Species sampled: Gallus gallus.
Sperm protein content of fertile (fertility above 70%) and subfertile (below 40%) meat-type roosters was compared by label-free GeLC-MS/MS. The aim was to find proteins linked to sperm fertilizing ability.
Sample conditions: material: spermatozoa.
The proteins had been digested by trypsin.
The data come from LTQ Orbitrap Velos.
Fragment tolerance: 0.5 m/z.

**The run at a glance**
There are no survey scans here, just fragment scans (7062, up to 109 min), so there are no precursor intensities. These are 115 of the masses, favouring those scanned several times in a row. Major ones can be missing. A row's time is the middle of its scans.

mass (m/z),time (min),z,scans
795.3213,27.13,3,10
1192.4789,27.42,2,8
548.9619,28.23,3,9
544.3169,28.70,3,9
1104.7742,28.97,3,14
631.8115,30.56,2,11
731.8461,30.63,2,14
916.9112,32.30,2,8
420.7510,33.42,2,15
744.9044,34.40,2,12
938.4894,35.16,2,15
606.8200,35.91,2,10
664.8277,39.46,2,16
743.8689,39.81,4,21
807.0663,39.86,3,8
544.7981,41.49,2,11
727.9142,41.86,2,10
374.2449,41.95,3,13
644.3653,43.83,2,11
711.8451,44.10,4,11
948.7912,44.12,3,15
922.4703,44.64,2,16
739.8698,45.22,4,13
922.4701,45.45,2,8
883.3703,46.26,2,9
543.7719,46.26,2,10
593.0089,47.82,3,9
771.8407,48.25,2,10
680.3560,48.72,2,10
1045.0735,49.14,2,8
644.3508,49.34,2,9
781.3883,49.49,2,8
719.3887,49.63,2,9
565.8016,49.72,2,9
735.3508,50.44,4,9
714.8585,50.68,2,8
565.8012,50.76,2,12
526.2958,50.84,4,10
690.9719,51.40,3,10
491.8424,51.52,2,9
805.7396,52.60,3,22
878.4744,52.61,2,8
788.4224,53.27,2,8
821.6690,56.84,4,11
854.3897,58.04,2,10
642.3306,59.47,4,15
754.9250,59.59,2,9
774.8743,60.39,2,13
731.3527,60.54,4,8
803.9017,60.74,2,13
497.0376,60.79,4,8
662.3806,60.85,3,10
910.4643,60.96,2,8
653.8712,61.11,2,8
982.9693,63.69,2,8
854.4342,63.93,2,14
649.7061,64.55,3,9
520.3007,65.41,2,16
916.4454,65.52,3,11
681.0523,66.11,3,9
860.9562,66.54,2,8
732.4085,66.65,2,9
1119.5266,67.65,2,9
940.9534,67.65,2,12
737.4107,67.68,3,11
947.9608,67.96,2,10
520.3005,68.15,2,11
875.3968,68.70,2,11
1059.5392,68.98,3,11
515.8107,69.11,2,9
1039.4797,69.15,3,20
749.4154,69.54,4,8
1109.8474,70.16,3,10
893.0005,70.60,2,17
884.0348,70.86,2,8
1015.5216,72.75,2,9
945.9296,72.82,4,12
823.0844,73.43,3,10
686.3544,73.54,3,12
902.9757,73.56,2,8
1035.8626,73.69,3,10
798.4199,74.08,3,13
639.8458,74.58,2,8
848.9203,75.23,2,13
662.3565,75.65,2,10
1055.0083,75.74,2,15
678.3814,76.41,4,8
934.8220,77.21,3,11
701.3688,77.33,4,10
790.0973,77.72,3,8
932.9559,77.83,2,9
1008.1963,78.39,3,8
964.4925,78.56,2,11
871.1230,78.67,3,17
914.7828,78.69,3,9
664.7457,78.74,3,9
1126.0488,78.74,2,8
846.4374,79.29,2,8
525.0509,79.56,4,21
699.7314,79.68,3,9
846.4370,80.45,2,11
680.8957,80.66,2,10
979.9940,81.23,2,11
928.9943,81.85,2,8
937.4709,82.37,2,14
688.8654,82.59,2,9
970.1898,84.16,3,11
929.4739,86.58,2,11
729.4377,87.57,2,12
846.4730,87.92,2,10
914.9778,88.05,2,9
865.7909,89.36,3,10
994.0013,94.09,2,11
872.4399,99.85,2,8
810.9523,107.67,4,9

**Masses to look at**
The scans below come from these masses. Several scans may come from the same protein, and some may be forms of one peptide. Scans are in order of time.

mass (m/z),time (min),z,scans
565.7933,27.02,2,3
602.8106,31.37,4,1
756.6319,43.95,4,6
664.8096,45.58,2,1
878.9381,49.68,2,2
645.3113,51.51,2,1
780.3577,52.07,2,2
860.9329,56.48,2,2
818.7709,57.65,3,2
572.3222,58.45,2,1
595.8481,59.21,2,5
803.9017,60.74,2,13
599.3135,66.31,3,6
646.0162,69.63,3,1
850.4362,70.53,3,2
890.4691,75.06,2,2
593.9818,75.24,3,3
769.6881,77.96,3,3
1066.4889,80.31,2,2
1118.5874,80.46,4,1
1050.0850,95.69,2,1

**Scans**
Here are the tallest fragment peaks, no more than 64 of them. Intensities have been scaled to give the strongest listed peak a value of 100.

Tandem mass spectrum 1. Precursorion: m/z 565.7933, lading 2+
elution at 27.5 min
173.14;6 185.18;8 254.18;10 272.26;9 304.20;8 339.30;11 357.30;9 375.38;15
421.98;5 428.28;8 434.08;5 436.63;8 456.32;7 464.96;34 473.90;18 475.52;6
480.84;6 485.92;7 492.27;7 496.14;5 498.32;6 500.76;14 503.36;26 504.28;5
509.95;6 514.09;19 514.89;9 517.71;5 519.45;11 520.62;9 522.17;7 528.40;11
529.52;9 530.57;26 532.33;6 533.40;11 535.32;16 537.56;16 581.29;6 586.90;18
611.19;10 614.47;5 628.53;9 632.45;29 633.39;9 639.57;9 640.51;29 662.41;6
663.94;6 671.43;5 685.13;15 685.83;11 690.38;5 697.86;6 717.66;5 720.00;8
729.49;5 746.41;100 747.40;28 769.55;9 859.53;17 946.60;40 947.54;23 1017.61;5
Explained peaks:
y(2)+: 304.20
y(3)+: 375.38
y(4)+: 503.36
y(5)+: 632.45
y(6)+: 746.41
y(7)+: 859.53
y(8)+: 946.60
y(8)++: 473.90
y(9)+: 1017.61
b(2)+: 185.18
b(3)+: 272.26
b(6)+: 628.53
y(5)-H2O+: 614.47
y(6)-NH3+: 729.49
y(8)-H2O++: 464.96
b(3)-H2O+: 254.18
y(3)-H2O+ or a(4)+: 357.30
y(4)+ M+1: 504.28
y(5)+ M+1: 633.39
y(6)+ M+1: 747.40
y(8)+ M+1: 947.54
Leading candidate: LASINEQAER
Confidence: 99%
Other candidates: -
From: Dynein axonemal heavy chain 8 (DNAH8, A0A8V0ZII5)

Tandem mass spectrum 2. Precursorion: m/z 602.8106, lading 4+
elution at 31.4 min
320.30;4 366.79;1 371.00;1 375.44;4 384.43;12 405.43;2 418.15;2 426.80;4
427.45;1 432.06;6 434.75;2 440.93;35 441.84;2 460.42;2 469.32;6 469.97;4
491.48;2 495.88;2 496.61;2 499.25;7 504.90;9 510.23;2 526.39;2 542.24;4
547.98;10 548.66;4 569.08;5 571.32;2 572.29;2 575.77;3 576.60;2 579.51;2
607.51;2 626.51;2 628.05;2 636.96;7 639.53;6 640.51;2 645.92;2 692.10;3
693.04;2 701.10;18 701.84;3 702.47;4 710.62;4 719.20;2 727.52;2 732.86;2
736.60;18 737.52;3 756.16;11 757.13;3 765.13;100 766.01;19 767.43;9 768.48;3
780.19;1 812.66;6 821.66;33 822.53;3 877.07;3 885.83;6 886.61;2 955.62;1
Explained peaks:
y(9)++: 504.90
b(13)++: 701.10
b(14)++: 736.60
Leading candidate: EGGFPQELWLGVSADAVSVYKR
Confidence: 90%
Other candidates: -
From: Myosin X (MYO10, A0A8V0X0F2)

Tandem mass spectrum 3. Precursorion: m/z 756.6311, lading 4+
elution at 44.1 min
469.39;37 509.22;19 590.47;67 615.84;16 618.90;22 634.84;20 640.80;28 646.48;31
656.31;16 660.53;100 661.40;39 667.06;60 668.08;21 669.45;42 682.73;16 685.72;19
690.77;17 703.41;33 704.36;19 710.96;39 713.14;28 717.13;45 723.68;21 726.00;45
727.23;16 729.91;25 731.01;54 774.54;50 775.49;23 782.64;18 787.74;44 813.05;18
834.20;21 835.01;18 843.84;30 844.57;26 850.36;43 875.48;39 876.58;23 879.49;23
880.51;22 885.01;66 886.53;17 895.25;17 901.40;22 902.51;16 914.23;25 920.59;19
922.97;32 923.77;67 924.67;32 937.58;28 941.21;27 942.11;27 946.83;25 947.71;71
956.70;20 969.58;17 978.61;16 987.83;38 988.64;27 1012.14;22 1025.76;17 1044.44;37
Explained peaks:
y(4)+: 509.22
y(5)+: 646.48
y(6)+: 703.41
y(8)+: 875.48
y(12)++: 667.06
y(13)++: 731.01
y(14)++: 787.74
y(15)++: 843.84
y(17)++: 922.97
y(18)++: 987.83
y(19)++: 1044.44
b(8)+: 937.58
b(8)++: 469.39
b(10)++: 590.47
b(12)++: 669.45
b(13)++: 726.00
b(14)++: 782.64
b(16)++: 895.25
b(18)++: 1025.76
b(7)+ or y(7)+: 774.54
y(6)+ M+1: 704.36
y(8)+ M+1: 876.58
Leading candidate: ALSDHHIYLEGTLLKPNM[+15.9949]VTAGHSC[+71.0371]TK
Confidence: 65%
Other candidates: none of these (confidence 35%)
From: Fructose-bisphosphate aldolase (ALDOA, A0A8V0X091), if the peptide is right

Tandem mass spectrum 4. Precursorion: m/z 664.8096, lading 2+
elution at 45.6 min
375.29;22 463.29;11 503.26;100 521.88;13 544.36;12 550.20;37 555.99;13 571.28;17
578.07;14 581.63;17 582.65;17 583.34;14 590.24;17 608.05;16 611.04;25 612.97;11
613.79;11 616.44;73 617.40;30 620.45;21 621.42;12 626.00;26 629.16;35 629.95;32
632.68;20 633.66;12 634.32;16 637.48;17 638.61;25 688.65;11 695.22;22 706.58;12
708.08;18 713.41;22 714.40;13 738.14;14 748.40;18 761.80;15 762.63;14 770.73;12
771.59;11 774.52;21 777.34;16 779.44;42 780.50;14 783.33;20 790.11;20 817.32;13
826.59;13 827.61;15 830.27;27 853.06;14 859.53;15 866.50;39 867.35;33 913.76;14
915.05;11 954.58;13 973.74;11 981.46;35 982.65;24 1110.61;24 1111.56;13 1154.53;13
Explained peaks:
y(3)+: 375.29
y(4)+: 503.26
y(5)+: 616.44
y(6)+: 779.44
y(7)+: 866.50
y(8)+: 981.46
y(9)+: 1110.61
y(9)++: 555.99
y(10)++: 629.16
b(4)+: 463.29
b(5)+: 550.20
b(6)+: 713.41
b(8)+: 954.58
b(10)+: 1154.53
b(6)-H2O+: 695.22
y(5)+ M+1: 617.40
y(6)+ M+1: 780.50
y(8)+ M+1: 982.65
y(9)+ M+1: 1111.56
Leading candidate: AFEDSYIQAER
Confidence: 99%
Other candidates: -
From: Heat shock 70 kDa protein 4L (HSPA4L, F1NC26)

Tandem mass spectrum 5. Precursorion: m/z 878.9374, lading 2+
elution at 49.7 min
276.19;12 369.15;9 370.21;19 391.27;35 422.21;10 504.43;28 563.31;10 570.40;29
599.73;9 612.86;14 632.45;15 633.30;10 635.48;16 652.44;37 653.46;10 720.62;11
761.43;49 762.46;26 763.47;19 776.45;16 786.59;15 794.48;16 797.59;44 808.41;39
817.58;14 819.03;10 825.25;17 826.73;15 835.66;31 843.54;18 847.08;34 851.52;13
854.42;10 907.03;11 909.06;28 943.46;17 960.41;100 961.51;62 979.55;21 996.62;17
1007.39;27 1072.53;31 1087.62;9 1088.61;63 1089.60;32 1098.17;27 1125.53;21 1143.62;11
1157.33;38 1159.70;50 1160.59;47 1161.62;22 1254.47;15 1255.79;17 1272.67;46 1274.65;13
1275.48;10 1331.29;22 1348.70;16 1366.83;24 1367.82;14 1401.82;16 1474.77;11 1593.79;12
Explained peaks:
y(2)+: 276.19
y(3)+: 391.27
y(4)+: 504.43
y(5)+: 632.45
y(6)+: 761.43
y(8)+: 960.41
y(9)+: 1088.61
y(10)+: 1159.70
y(11)+: 1272.67
y(12)+: 1401.82
b(8)+: 797.59
b(10)+: 996.62
b(11)+: 1125.53
b(13)+: 1366.83
y(8)-NH3+: 943.46
y(11)-NH3+: 1255.79
b(7)-NH3+: 652.44
b(9)-NH3+: 851.52
b(10)-NH3+: 979.55
b(13)-H2O+: 1348.70
b(15)-NH3+: 1593.79
a(6)+: 570.40
b(7)-NH3+ M+1: 653.46
y(6)+ M+1: 762.46
y(8)+ M+1: 961.51
y(9)+ M+1: 1089.60
b(13)+ M+1: 1367.82
Leading candidate: VANAELAQAQEQLDEK
Confidence: 99%
Other candidates: -
From: Dynein axonemal heavy chain 8 (DNAH8, A0A8V0ZII5)

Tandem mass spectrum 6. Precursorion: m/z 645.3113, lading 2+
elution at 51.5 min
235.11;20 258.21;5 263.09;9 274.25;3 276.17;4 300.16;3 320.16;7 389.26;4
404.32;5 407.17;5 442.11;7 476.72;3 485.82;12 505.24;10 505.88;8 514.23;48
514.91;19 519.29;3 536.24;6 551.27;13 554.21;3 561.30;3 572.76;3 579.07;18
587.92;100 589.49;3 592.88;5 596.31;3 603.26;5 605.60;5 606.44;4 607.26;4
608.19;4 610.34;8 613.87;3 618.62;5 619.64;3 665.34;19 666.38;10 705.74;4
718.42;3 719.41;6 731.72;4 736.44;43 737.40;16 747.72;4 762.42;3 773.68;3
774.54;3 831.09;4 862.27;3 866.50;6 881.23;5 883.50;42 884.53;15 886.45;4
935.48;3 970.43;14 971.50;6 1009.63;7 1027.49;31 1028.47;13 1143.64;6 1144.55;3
Explained peaks:
y(2)+: 276.17
y(3)+: 404.32
y(4)+: 551.27
y(5)+: 665.34
y(6)+: 736.44
y(7)+: 883.50
y(8)+: 970.43
y(8)++: 485.82
y(9)+: 1027.49
y(9)++: 514.23
y(10)++: 587.92
b(2)+: 263.09
b(3)+: 320.16
b(4)+: 407.17
b(5)+: 554.21
b(8)+: 886.45
b(10)+: 1143.64
y(2)-H2O+: 258.21
y(6)-H2O+: 718.42
y(6)-NH3+: 719.41
y(7)-NH3+: 866.50
y(9)-H2O++: 505.24
y(10)-H2O++: 579.07
b(4)-H2O+: 389.26
b(5)-H2O+: 536.24
b(6)-H2O+: 607.26
a(2)+: 235.11
y(5)+ M+1: 666.38
y(6)+ M+1: 737.40
y(7)+ M+1: 884.53
y(8)+ M+1: 971.50
y(9)+ M+1: 1028.47
b(10)+ M+1: 1144.55
Leading candidate: DFGSFANFKEK
Confidence: 99%
Other candidates: -
From: Superoxide dismutase (SOD2, A0A8V0XLB9)

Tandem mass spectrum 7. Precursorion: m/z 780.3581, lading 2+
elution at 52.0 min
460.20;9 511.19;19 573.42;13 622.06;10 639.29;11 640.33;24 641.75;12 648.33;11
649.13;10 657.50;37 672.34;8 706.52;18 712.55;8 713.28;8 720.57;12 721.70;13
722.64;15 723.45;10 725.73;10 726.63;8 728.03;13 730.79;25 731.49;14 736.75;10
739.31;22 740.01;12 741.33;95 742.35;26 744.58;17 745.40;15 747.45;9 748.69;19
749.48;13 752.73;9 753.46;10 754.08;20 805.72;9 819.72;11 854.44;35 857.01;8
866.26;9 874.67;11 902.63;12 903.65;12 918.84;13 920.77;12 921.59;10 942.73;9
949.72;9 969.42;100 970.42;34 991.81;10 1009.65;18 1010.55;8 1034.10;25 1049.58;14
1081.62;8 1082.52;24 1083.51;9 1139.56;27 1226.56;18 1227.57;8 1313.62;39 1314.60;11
Explained peaks:
y(4)+: 511.19
y(5)+: 640.33
y(6)+: 741.33
y(7)+: 854.44
y(8)+: 969.42
y(9)+: 1082.52
y(10)+: 1139.56
y(11)+: 1226.56
y(12)+: 1313.62
y(12)++: 657.50
b(7)+: 706.52
b(10)+: 1049.58
b(5)-H2O+: 460.20
b(6)-H2O+: 573.42
y(6)+ M+1: 742.35
y(8)+ M+1: 970.42
y(9)+ M+1: 1083.51
y(11)+ M+1: 1227.57
y(12)+ M+1: 1314.60
Leading candidate: VFSSGLDITEM[+15.9949]C[+57.0215]GK
Confidence: 99%
Other candidates: -
From: Enoyl-CoA delta isomerase 1, mitochondrial (ECI1, A0A8V0YYX3)

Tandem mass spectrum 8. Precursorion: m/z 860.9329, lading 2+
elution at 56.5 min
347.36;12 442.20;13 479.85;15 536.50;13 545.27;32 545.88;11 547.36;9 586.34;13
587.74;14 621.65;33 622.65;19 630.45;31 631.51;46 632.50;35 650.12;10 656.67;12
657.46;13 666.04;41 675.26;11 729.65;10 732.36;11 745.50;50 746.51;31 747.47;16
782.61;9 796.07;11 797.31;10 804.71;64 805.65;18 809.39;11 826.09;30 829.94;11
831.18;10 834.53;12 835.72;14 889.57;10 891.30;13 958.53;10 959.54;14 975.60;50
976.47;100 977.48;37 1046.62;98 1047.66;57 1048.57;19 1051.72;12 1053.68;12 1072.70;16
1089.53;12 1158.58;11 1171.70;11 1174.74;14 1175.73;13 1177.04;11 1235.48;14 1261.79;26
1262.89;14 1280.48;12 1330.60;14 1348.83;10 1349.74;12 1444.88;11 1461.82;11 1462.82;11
Explained peaks:
y(6)+: 632.50
y(7)+: 745.50
y(9)+: 975.60
y(10)+: 1046.62
y(11)+: 1174.74
y(12)+: 1261.79
y(12)++: 631.51
y(14)++: 732.36
y(16)++: 804.71
b(6)+: 547.36
b(7)+: 675.26
b(10)+: 976.47
b(11)+: 1089.53
b(15)+: 1461.82
b(5)-H2O+: 442.20
b(12)-H2O+: 1158.58
b(14)-H2O+: 1330.60
b(11)++ or y(5)+: 545.27
y(9)-NH3+ or b(10)-H2O+: 958.53
y(7)+ M+1: 746.51
b(10)+ M+1: 977.48
y(10)+ M+1: 1047.66
y(11)+ M+1: 1175.73
y(12)+ M+1: 1262.89
b(15)+ M+1: 1462.82
Leading candidate: [+42.0106]-ASGSDSKADDLSTAILK
Confidence: 99%
Other candidates: -
From: Transitional endoplasmic reticulum ATPase (LOC430766, A0A1D5NTY5)

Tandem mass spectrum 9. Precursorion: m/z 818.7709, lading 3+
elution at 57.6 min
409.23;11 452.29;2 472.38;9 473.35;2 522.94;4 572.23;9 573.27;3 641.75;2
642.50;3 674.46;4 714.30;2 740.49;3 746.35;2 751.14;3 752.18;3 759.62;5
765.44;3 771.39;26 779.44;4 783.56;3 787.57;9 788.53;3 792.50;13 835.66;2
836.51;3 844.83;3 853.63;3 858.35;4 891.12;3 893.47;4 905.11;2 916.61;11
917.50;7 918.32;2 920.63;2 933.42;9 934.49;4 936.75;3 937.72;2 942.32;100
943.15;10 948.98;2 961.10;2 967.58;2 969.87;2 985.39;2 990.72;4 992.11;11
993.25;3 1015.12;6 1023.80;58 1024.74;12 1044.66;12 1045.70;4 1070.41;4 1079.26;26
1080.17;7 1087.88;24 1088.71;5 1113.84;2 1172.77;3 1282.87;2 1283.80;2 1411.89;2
Explained peaks:
y(4)+: 472.38
y(6)+: 674.46
y(7)+: 787.57
y(8)+: 916.61
y(9)+: 1044.66
y(9)++: 522.94
y(10)+: 1172.77
y(13)++: 751.14
y(16)++: 893.47
y(17)++: 942.32
y(18)++: 1023.80
y(19)++: 1087.88
y(20)+++: 771.39
b(3)+: 409.23
b(4)+: 572.23
b(6)+: 740.49
b(15)++: 891.12
b(17)++: 992.11
y(14)-H2O++: 792.50
b(7)-NH3+: 836.51
y(17)-H2O++ or y(17)-NH3++: 933.42
y(4)+ M+1: 473.35
b(4)+ M+1: 573.27
y(7)+ M+1: 788.53
y(8)+ M+1: 917.50
y(9)+ M+1: 1045.70
Leading candidate: [+42.0106]-THQYPALTAEQKKELSDIALR
Confidence: 99%
Other candidates: -
From: a variant or close relative of Fructose-bisphosphate aldolase (ALDOA, A0A8V0X091)

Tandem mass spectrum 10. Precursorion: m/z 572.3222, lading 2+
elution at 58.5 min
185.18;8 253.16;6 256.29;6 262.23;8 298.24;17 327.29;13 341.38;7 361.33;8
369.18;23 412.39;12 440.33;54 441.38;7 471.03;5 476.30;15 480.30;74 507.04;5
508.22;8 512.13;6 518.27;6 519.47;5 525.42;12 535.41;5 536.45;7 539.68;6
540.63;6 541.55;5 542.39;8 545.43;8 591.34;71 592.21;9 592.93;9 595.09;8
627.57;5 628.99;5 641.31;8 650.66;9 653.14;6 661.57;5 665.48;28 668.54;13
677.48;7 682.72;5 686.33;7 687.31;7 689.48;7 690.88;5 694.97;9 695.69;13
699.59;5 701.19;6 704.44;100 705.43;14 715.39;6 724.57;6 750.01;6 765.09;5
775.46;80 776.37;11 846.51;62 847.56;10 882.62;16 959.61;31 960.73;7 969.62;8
Explained peaks:
y(2)+: 262.23
y(3)+: 361.33
y(4)+: 476.30
y(5)+: 591.34
y(6)+: 704.44
y(7)+: 775.46
y(8)+: 846.51
y(9)+: 959.61
y(9)++: 480.30
b(2)+: 185.18
b(3)+: 298.24
b(4)+: 369.18
b(5)+: 440.33
b(7)+: 668.54
b(9)+: 882.62
b(10)+: 969.62
y(6)-H2O+: 686.33
y(6)-NH3+: 687.31
b(6)-H2O+: 535.41
a(4)+: 341.38
a(5)+: 412.39
a(6)+: 525.42
b(5)+ M+1: 441.38
y(5)+ M+1: 592.21
y(6)+ M+1: 705.43
y(7)+ M+1: 776.37
y(8)+ M+1: 847.56
y(9)+ M+1: 960.73
Leading candidate: AIIAALDDVSR
Confidence: 99%
Other candidates: -
From: Outer dynein arm-docking complex subunit 4 (TTC25, A0A8V0ZSQ0)

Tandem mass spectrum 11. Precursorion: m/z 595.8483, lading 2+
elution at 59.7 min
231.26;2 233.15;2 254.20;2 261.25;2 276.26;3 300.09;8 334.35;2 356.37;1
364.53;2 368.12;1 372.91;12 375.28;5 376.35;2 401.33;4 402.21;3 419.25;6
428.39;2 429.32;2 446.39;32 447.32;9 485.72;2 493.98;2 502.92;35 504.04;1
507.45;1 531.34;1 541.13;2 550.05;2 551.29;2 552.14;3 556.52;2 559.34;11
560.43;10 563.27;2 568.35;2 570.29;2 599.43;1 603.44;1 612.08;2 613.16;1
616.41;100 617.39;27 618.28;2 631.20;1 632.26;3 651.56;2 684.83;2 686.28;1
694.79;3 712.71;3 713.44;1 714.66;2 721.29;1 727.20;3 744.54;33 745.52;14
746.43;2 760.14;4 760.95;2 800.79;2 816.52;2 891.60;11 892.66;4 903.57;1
Explained peaks:
y(3)+: 375.28
y(4)+: 446.39
y(5)+: 559.34
y(6)+: 616.41
y(7)+: 744.54
y(7)++: 372.91
y(8)+: 891.60
y(9)++: 502.92
b(4)+: 447.32
b(6)+: 632.26
b(7)+: 745.52
b(8)+: 816.52
y(4)-H2O+: 428.39
y(9)-H2O++: 493.98
a(4)+: 419.25
y(6)+ M+1: 617.39
b(7)+ M+1: 746.43
y(8)+ M+1: 892.66
Leading candidate: ADLFKGIASLR
Confidence: 99%
Other candidates: -
From: Leukocyte surface antigen CD47 (CD47, A0A8V0XHV1)

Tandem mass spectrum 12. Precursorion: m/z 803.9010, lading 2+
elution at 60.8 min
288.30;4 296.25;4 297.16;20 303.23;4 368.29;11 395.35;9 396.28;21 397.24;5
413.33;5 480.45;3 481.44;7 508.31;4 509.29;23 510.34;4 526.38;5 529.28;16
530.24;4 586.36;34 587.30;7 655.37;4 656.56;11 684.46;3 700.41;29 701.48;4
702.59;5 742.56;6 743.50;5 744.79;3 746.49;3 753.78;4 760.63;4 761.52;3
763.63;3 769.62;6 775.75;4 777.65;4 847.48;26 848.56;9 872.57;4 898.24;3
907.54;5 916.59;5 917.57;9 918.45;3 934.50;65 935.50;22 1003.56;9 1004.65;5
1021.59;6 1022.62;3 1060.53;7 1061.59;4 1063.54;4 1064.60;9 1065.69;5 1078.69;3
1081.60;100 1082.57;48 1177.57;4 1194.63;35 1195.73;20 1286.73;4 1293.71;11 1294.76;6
Explained peaks:
y(2)+: 303.23
y(4)+: 529.28
y(5)+: 586.36
y(6)+: 700.41
y(7)+: 847.48
y(8)+: 934.50
y(9)+: 1081.60
y(10)+: 1194.63
y(11)+: 1293.71
b(4)+: 413.33
b(5)+: 526.38
b(8)+: 907.54
b(9)+: 1021.59
b(10)+: 1078.69
y(8)-NH3+: 917.57
y(9)-H2O+: 1063.54
y(9)-NH3+: 1064.60
y(10)-NH3+: 1177.57
b(3)-H2O+: 296.25
b(3)-NH3+: 297.16
b(4)-H2O+: 395.35
b(4)-NH3+: 396.28
b(5)-H2O+: 508.31
b(5)-NH3+: 509.29
b(6)-H2O+: 655.37
b(7)-H2O+: 742.56
b(9)-H2O+: 1003.56
b(10)-H2O+: 1060.53
b(12)-H2O+: 1286.73
b(4)-NH3+ M+1: 397.24
b(5)-NH3+ M+1: 510.34
y(4)+ M+1: 530.24
y(5)+ M+1: 587.30
y(6)+ M+1: 701.48
y(7)+ M+1: 848.56
y(8)-NH3+ M+1: 918.45
y(8)+ M+1: 935.50
b(9)+ M+1: 1022.62
y(9)-NH3+ M+1: 1065.69
y(9)+ M+1: 1082.57
y(10)+ M+1: 1195.73
y(11)+ M+1: 1294.76
Leading candidate: QGQVIFSFNGPEQR
Confidence: 99%
Other candidates: -
From: Leukocyte surface antigen CD47 (CD47, A0A8V0XHV1)

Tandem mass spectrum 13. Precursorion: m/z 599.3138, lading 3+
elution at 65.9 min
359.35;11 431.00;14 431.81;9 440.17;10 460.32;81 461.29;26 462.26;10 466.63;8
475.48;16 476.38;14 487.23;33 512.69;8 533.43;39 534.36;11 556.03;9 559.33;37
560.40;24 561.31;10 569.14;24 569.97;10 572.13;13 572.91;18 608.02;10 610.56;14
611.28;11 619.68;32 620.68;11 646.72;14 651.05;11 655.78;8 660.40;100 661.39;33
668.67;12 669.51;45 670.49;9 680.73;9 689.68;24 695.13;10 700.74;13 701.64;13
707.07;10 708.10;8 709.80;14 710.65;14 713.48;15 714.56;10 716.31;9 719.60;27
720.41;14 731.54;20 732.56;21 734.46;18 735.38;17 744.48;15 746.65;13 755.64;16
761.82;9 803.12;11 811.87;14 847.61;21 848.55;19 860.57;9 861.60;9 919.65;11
Explained peaks:
y(3)+: 359.35
y(4)+: 460.32
y(5)+: 559.33
y(6)+: 660.40
y(7)+: 731.54
y(9)++: 475.48
b(6)+: 734.46
b(7)+: 847.61
b(9)++: 533.43
b(10)++: 569.14
b(11)++: 619.68
b(13)++: 719.60
y(4)+ M+1: 461.29
y(6)+ M+1: 661.39
Leading candidate: KYSPEEIAM[+15.9949]ATVTALR
Confidence: 99%
Other candidates: -
From: Fructose-bisphosphate aldolase (ALDOA, A0A8V0X091)

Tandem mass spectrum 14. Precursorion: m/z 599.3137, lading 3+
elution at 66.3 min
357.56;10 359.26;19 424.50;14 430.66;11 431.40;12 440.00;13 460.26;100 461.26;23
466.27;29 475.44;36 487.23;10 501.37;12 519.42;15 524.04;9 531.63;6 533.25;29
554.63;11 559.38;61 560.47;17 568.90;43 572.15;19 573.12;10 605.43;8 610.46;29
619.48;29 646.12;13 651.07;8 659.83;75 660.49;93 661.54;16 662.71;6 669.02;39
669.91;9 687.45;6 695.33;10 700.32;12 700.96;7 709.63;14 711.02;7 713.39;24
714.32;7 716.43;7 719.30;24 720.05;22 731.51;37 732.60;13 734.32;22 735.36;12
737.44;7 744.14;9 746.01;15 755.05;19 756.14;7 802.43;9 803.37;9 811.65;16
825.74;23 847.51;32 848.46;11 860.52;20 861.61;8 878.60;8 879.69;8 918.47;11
Same precursor as scan 13 and at about the same time. Shared peaks include that scan's b(11)++, b(13)++, y(3)+, y(4)+, y(5)+, y(6)+, y(7)+ and y(9)++.
Explained peaks:
y(3)+: 359.26
y(4)+: 460.26
y(5)+: 559.38
y(6)+: 660.49
y(7)+: 731.51
y(8)+: 878.60
y(8)++: 440.00
y(9)++: 475.44
y(13)++: 709.63
b(6)+: 734.32
b(7)+: 847.51
b(8)+: 918.47
b(9)++: 533.25
b(10)++: 568.90
b(11)++: 619.48
b(12)++: 669.02
b(13)++: 719.30
b(14)++: 755.05
b(15)++: 811.65
b(6)-H2O+: 716.43
b(12)-H2O++: 659.83
y(4)+ M+1: 461.26
y(5)+ M+1: 560.47
y(6)+ M+1: 661.54
y(7)+ M+1: 732.60
b(6)+ M+1: 735.36
b(7)+ M+1: 848.46
Leading candidate: KYSPEEIAM[+15.9949]ATVTALR
Confidence: 99%
Other candidates: -
From: Fructose-bisphosphate aldolase (ALDOA, A0A8V0X091)

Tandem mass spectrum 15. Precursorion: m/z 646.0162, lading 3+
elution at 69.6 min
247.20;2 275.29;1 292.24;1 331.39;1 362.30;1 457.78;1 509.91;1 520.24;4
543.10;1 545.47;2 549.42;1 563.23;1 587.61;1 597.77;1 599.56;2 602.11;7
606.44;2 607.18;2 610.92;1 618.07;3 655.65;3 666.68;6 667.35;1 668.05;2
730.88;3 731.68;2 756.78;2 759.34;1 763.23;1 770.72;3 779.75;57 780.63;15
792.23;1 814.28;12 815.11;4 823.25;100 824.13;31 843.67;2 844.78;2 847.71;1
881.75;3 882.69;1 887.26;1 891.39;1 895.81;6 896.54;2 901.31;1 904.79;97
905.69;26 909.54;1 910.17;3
Compared with scan 14, the neutral mass is about 140.11 Da heavier. Shifted by that mass, divided by the ion's charge: that scan's b(15)++ to 881.75 (b(16)++ here), y(9)++ to 545.47 (y(10)++ here), y(13)++ to 779.75 (y(14)++ here).
Explained peaks:
y(10)++: 545.47
y(12)++: 666.68
y(13)++: 730.88
y(14)++: 779.75
y(14)+++: 520.24
y(15)++: 823.25
y(16)++: 904.79
b(16)++: 881.75
y(15)-H2O++ or y(15)-NH3++: 814.28
Leading candidate: KYSPEEIAMATVTALRR
Confidence: 99%
Other candidates: -
From: Fructose-bisphosphate aldolase (ALDOA, A0A8V0X091)

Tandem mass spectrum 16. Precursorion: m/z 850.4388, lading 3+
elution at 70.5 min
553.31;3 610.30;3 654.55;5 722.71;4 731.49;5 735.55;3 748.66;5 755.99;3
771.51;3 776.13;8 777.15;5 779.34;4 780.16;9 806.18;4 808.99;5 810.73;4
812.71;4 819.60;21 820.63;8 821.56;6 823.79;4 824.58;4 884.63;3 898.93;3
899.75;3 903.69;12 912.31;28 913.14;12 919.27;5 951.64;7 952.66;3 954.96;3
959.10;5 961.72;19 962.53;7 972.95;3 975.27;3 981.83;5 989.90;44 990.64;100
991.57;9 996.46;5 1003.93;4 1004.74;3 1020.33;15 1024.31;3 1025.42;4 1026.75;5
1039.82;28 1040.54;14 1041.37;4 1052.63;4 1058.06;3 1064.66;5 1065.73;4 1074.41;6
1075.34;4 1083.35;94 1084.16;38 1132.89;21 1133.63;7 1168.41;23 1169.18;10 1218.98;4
Explained peaks:
y(6)+: 731.49
y(9)+: 1064.66
y(17)++: 961.72
y(18)++: 989.90
y(19)++: 1039.82
y(20)++: 1083.35
y(21)++: 1132.89
y(22)++: 1168.41
y(14)++ or b(17)-H2O++: 819.60
y(16)++ or b(10)+: 912.31
y(9)+ M+1: 1065.73
Leading candidate: LTAVSVGVQGSGWGWLGYNKEQGR
Confidence: 99%
Other candidates: -
From: Superoxide dismutase (SOD2, A0A8V0XLB9)

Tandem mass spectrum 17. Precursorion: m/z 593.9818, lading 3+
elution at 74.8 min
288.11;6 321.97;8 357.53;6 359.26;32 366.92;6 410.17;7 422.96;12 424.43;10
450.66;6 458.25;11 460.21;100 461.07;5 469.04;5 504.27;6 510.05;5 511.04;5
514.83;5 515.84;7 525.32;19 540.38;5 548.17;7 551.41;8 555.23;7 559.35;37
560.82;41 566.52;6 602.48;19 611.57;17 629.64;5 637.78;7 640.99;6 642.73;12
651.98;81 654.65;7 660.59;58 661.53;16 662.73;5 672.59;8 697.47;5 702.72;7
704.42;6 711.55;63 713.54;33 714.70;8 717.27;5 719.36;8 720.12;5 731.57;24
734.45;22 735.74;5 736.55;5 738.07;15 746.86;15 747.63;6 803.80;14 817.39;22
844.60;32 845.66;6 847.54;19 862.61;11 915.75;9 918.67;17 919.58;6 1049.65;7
Relative to scan 14, the neutral mass is about 16.00 Da lighter. Recurring here: scan 14's b(6)+, b(7)+, b(8)+, y(3)+, y(5)+, y(6)+ and y(7)+. Shifted by that mass, divided by the ion's charge: scan 14's b(9)++ to 525.32, b(10)++ to 560.82, b(11)++ to 611.57, b(13)++ to 711.55, b(14)++ to 746.86.
Explained peaks:
y(3)+: 359.26
y(5)+: 559.35
y(6)+: 660.59
y(7)+: 731.57
y(8)+: 862.61
b(6)+: 734.45
b(7)+: 847.54
b(7)++: 424.43
b(8)+: 918.67
b(9)+: 1049.65
b(9)++: 525.32
b(10)++: 560.82
b(11)++: 611.57
b(13)++: 711.55
b(14)++: 746.86
b(15)++: 803.80
y(7)-H2O+: 713.54
y(8)-H2O++: 422.96
b(11)-H2O++: 602.48
b(12)-H2O++: 651.98
b(14)-H2O++: 738.07
b(4)-H2O+ or y(9)-H2O++: 458.25
y(4)+ or b(8)++: 460.21
y(6)+ M+1: 661.53
y(7)-H2O+ M+1: 714.70
b(8)+ M+1: 919.58
Leading candidate: KYSPEEIAMATVTALR
Confidence: 99%
Other candidates: -
From: Fructose-bisphosphate aldolase (ALDOA, A0A8V0X091)

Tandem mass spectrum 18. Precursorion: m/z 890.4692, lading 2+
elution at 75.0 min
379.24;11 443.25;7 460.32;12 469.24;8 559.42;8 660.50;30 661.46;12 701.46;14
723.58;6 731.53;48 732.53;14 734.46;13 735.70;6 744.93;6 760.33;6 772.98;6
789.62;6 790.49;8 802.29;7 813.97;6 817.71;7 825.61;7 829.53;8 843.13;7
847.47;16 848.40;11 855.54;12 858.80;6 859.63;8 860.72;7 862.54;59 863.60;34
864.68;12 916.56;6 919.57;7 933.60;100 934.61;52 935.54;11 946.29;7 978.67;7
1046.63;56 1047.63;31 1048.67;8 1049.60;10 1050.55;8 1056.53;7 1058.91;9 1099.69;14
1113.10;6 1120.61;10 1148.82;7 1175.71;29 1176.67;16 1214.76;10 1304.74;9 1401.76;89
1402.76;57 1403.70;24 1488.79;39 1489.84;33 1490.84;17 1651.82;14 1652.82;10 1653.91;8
Same neutral mass as scan 17, in a different charge state and at about the same time. The peaks in common include scan 17's b(6)+, b(7)+, b(9)+, y(5)+, y(6)+, y(7)+ and y(8)+.
Explained peaks:
y(4)+: 460.32
y(5)+: 559.42
y(6)+: 660.50
y(7)+: 731.53
y(8)+: 862.54
y(9)+: 933.60
y(10)+: 1046.63
y(11)+: 1175.71
y(12)+: 1304.74
y(13)+: 1401.76
y(13)++: 701.46
y(14)+: 1488.79
y(14)++: 744.93
y(15)+: 1651.82
b(3)+: 379.24
b(6)+: 734.46
b(7)+: 847.47
b(9)+: 1049.60
b(10)+: 1120.61
y(4)-NH3+: 443.25
y(9)-NH3+: 916.56
b(7)-H2O+: 829.53
y(6)+ M+1: 661.46
y(7)+ M+1: 732.53
b(7)+ M+1: 848.40
y(8)+ M+1: 863.60
y(9)+ M+1: 934.61
y(10)+ M+1: 1047.63
b(9)+ M+1: 1050.55
y(11)+ M+1: 1176.67
y(13)+ M+1: 1402.76
y(14)+ M+1: 1489.84
y(15)+ M+1: 1652.82
Leading candidate: KYSPEEIAMATVTALR
Confidence: 99%
Other candidates: -
From: Fructose-bisphosphate aldolase (ALDOA, A0A8V0X091)

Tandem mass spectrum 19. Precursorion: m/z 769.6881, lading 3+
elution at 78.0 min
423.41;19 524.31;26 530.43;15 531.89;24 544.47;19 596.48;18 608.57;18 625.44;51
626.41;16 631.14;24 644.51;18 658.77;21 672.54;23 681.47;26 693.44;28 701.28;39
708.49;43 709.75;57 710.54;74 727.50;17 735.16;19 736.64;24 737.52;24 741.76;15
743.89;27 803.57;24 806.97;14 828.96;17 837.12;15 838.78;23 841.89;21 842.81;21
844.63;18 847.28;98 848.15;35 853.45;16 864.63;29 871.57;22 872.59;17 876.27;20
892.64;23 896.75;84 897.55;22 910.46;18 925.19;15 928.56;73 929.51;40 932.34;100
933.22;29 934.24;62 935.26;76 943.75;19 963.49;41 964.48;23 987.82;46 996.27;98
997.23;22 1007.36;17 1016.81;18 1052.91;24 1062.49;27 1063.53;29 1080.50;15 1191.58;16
Explained peaks:
y(3)+: 423.41
y(4)+: 524.31
y(5)+: 625.44
y(7)+: 871.57
y(8)+: 928.56
y(17)++: 932.34
b(7)+: 701.28
b(9)+: 963.49
b(10)+: 1062.49
b(10)++: 531.89
b(11)+: 1191.58
b(11)++: 596.48
b(16)++: 841.89
b(17)++: 892.64
y(7)-H2O+: 853.45
y(8)-H2O+: 910.46
b(18)-H2O++: 934.24
b(19)++ or y(19)-H2O++: 1016.81
y(5)+ M+1: 626.41
y(8)+ M+1: 929.51
b(9)+ M+1: 964.48
Leading candidate: WADAGAEYVVESTGVFTTM[+15.9949]EK
Confidence: 99%
Other candidates: -
From: Glyceraldehyde-3-phosphate dehydrogenase (GAPDH, P00356)

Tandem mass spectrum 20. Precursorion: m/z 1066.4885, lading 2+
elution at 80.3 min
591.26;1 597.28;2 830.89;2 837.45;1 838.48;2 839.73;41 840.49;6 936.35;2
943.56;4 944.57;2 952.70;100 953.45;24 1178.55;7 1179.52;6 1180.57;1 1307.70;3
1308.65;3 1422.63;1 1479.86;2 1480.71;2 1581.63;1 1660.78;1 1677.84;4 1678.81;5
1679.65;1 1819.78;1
Explained peaks:
y(7)+: 837.45
y(10)+: 1178.55
y(11)+: 1307.70
y(15)+: 1677.84
y(15)++: 839.73
y(17)-H2O++: 943.56
y(8)+ or y(17)++: 952.70
y(10)+ M+1: 1179.52
y(11)+ M+1: 1308.65
y(15)+ M+1: 1678.81
Leading candidate: DIPEPTGDEPEDFVFEAPK
Confidence: 90%
Other candidates: -
From: Dynein axonemal heavy chain 8 (DNAH8, A0A8V0ZII5)

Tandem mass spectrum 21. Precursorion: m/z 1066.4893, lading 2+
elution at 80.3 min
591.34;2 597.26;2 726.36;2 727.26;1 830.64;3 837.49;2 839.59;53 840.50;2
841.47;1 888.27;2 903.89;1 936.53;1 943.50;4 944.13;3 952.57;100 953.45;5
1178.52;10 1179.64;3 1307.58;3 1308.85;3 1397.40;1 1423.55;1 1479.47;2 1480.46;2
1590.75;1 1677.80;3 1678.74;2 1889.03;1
The same precursor as scan 20 and at about the same time. The peaks in common include that scan's y(7)+, y(10)+, y(11)+, y(15)+ and y(15)++.
Explained peaks:
y(5)+: 591.34
y(7)+: 837.49
y(8)+: 952.57
y(10)+: 1178.52
y(11)+: 1307.58
y(13)+: 1479.47
y(15)+: 1677.80
y(15)++: 839.59
y(15)-H2O++: 830.64
y(17)-H2O++: 943.50
y(8)+ M+1: 953.45
y(10)+ M+1: 1179.64
y(13)+ M+1: 1480.46
y(15)+ M+1: 1678.74
Leading candidate: DIPEPTGDEPEDFVFEAPK
Confidence: 99%
Other candidates: -
From: Dynein axonemal heavy chain 8 (DNAH8, A0A8V0ZII5)

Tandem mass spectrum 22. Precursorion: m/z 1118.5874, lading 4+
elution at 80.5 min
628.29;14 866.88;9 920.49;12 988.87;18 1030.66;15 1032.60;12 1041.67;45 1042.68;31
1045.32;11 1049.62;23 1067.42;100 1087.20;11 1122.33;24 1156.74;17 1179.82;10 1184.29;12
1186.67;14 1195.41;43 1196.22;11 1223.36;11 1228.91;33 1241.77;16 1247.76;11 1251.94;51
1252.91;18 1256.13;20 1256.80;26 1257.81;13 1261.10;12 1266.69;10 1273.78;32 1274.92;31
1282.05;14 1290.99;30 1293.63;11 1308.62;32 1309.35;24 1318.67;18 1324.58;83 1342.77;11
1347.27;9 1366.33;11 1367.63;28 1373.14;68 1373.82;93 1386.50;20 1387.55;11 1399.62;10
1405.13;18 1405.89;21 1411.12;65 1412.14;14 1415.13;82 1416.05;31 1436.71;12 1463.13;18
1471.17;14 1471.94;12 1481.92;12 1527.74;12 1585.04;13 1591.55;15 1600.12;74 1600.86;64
Explained peaks:
y(9)+: 1041.67
y(10)+: 1156.74
y(12)+: 1342.77
y(20)++: 1195.41
y(21)++: 1251.94
y(22)++: 1308.62
y(24)++: 1386.50
y(25)++: 1415.13
y(28)++: 1600.12
y(36)+++: 1373.14
y(37)+++: 1411.12
b(11)+: 1273.78
b(21)++: 1184.29
b(28)++: 1600.86
y(9)+ M+1: 1042.68
b(11)+ M+1: 1274.92
Leading candidate: QLLFTADNRVDPC[+57.0215]IGGVILFHETLYQKADDGRPFPQVIK
Confidence: 99%
Other candidates: -
From: Fructose-bisphosphate aldolase (ALDOA, A0A8V0X091)

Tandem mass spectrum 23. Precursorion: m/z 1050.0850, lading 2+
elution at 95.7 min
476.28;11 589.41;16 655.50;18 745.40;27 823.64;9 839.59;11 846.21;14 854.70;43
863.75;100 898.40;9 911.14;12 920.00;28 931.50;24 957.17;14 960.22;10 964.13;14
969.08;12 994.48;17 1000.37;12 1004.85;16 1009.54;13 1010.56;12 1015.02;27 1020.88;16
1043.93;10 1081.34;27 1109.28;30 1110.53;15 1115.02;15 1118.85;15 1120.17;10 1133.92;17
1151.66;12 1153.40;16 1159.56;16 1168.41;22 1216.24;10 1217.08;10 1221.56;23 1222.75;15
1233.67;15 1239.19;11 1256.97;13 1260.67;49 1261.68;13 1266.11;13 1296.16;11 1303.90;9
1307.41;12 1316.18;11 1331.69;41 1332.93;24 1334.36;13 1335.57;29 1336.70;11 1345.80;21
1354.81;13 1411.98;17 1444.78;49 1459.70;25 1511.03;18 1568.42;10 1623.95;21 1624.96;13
Explained peaks:
y(4)+: 476.28
y(5)+: 589.41
y(7)+: 745.40
y(8)+: 931.50
y(10)+: 1159.56
y(11)+: 1260.67
y(12)+: 1331.69
y(13)+: 1444.78
y(16)++: 863.75
y(17)++: 920.00
b(6)+: 655.50
b(8)+: 839.59
b(12)+: 1354.81
b(15)+: 1623.95
y(16)-H2O++: 854.70
b(11)-NH3+: 1151.66
y(11)+ M+1: 1261.68
b(15)+ M+1: 1624.96
Leading candidate: IFIPAILATNNWGVLSQNK
Confidence: 99%
Other candidates: -
From: Dynein axonemal heavy chain 8 (DNAH8, A0A8V0ZII5)

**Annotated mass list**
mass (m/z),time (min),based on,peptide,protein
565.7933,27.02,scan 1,LASINEQAER,DNAH8
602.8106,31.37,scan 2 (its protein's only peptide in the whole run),EGGFPQELWLGVSADAVSVYKR,MYO10 (rests on one peptide)
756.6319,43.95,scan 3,ALSDHHIYLEGTLLKPNM[+15.9949]VTAGHSC[+71.0371]TK (uncertain),"ALDOA, if the peptide is right"
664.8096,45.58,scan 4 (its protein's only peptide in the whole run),AFEDSYIQAER,HSPA4L (rests on one peptide)
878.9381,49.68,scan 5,VANAELAQAQEQLDEK,DNAH8
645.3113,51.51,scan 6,DFGSFANFKEK,SOD2
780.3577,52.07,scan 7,VFSSGLDITEM[+15.9949]C[+57.0215]GK,ECI1
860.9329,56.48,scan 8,[+42.0106]-ASGSDSKADDLSTAILK,Transitional endoplasmic reticulum ATPase (A0A1D5NTY5)
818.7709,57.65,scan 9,[+42.0106]-THQYPALTAEQKKELSDIALR,a variant or close relative of ALDOA
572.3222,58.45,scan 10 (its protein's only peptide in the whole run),AIIAALDDVSR,TTC25 (rests on one peptide)
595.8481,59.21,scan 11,ADLFKGIASLR,CD47
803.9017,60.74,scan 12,QGQVIFSFNGPEQR,CD47
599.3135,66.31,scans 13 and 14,KYSPEEIAM[+15.9949]ATVTALR,ALDOA
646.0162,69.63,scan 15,KYSPEEIAMATVTALRR,ALDOA
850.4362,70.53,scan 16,LTAVSVGVQGSGWGWLGYNKEQGR,SOD2
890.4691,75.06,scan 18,KYSPEEIAMATVTALR,ALDOA
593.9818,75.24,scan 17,KYSPEEIAMATVTALR,ALDOA
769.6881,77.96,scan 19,WADAGAEYVVESTGVFTTM[+15.9949]EK,GAPDH
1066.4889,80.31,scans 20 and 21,DIPEPTGDEPEDFVFEAPK,DNAH8
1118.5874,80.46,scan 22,QLLFTADNRVDPC[+57.0215]IGGVILFHETLYQKADDGRPFPQVIK,ALDOA
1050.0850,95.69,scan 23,IFIPAILATNNWGVLSQNK,DNAH8

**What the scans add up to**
- Scans 1, 5, 20, 21 and 23: 4 peptides of Dynein axonemal heavy chain 8 (DNAH8, A0A8V0ZII5). These scans cover residues 273-291, 2943-2961, 3259-3268 and 3504-3519 of its 4690 residues.
- Scans 6 and 16: 2 peptides of Superoxide dismutase (SOD2, A0A8V0XLB9). These scans cover residues 125-159 of its 223 residues.
- Scans 9, 13, 14, 15, 17, 18 and 22: 4 peptides of Fructose-bisphosphate aldolase (ALDOA, A0A8V0X091) or of its close relatives. Scan 3 may belong here too.
- Scans 11 and 12: 2 peptides of Leukocyte surface antigen CD47 (CD47, A0A8V0XHV1). These scans cover residues 61-74 and 90-100 of its 332 residues.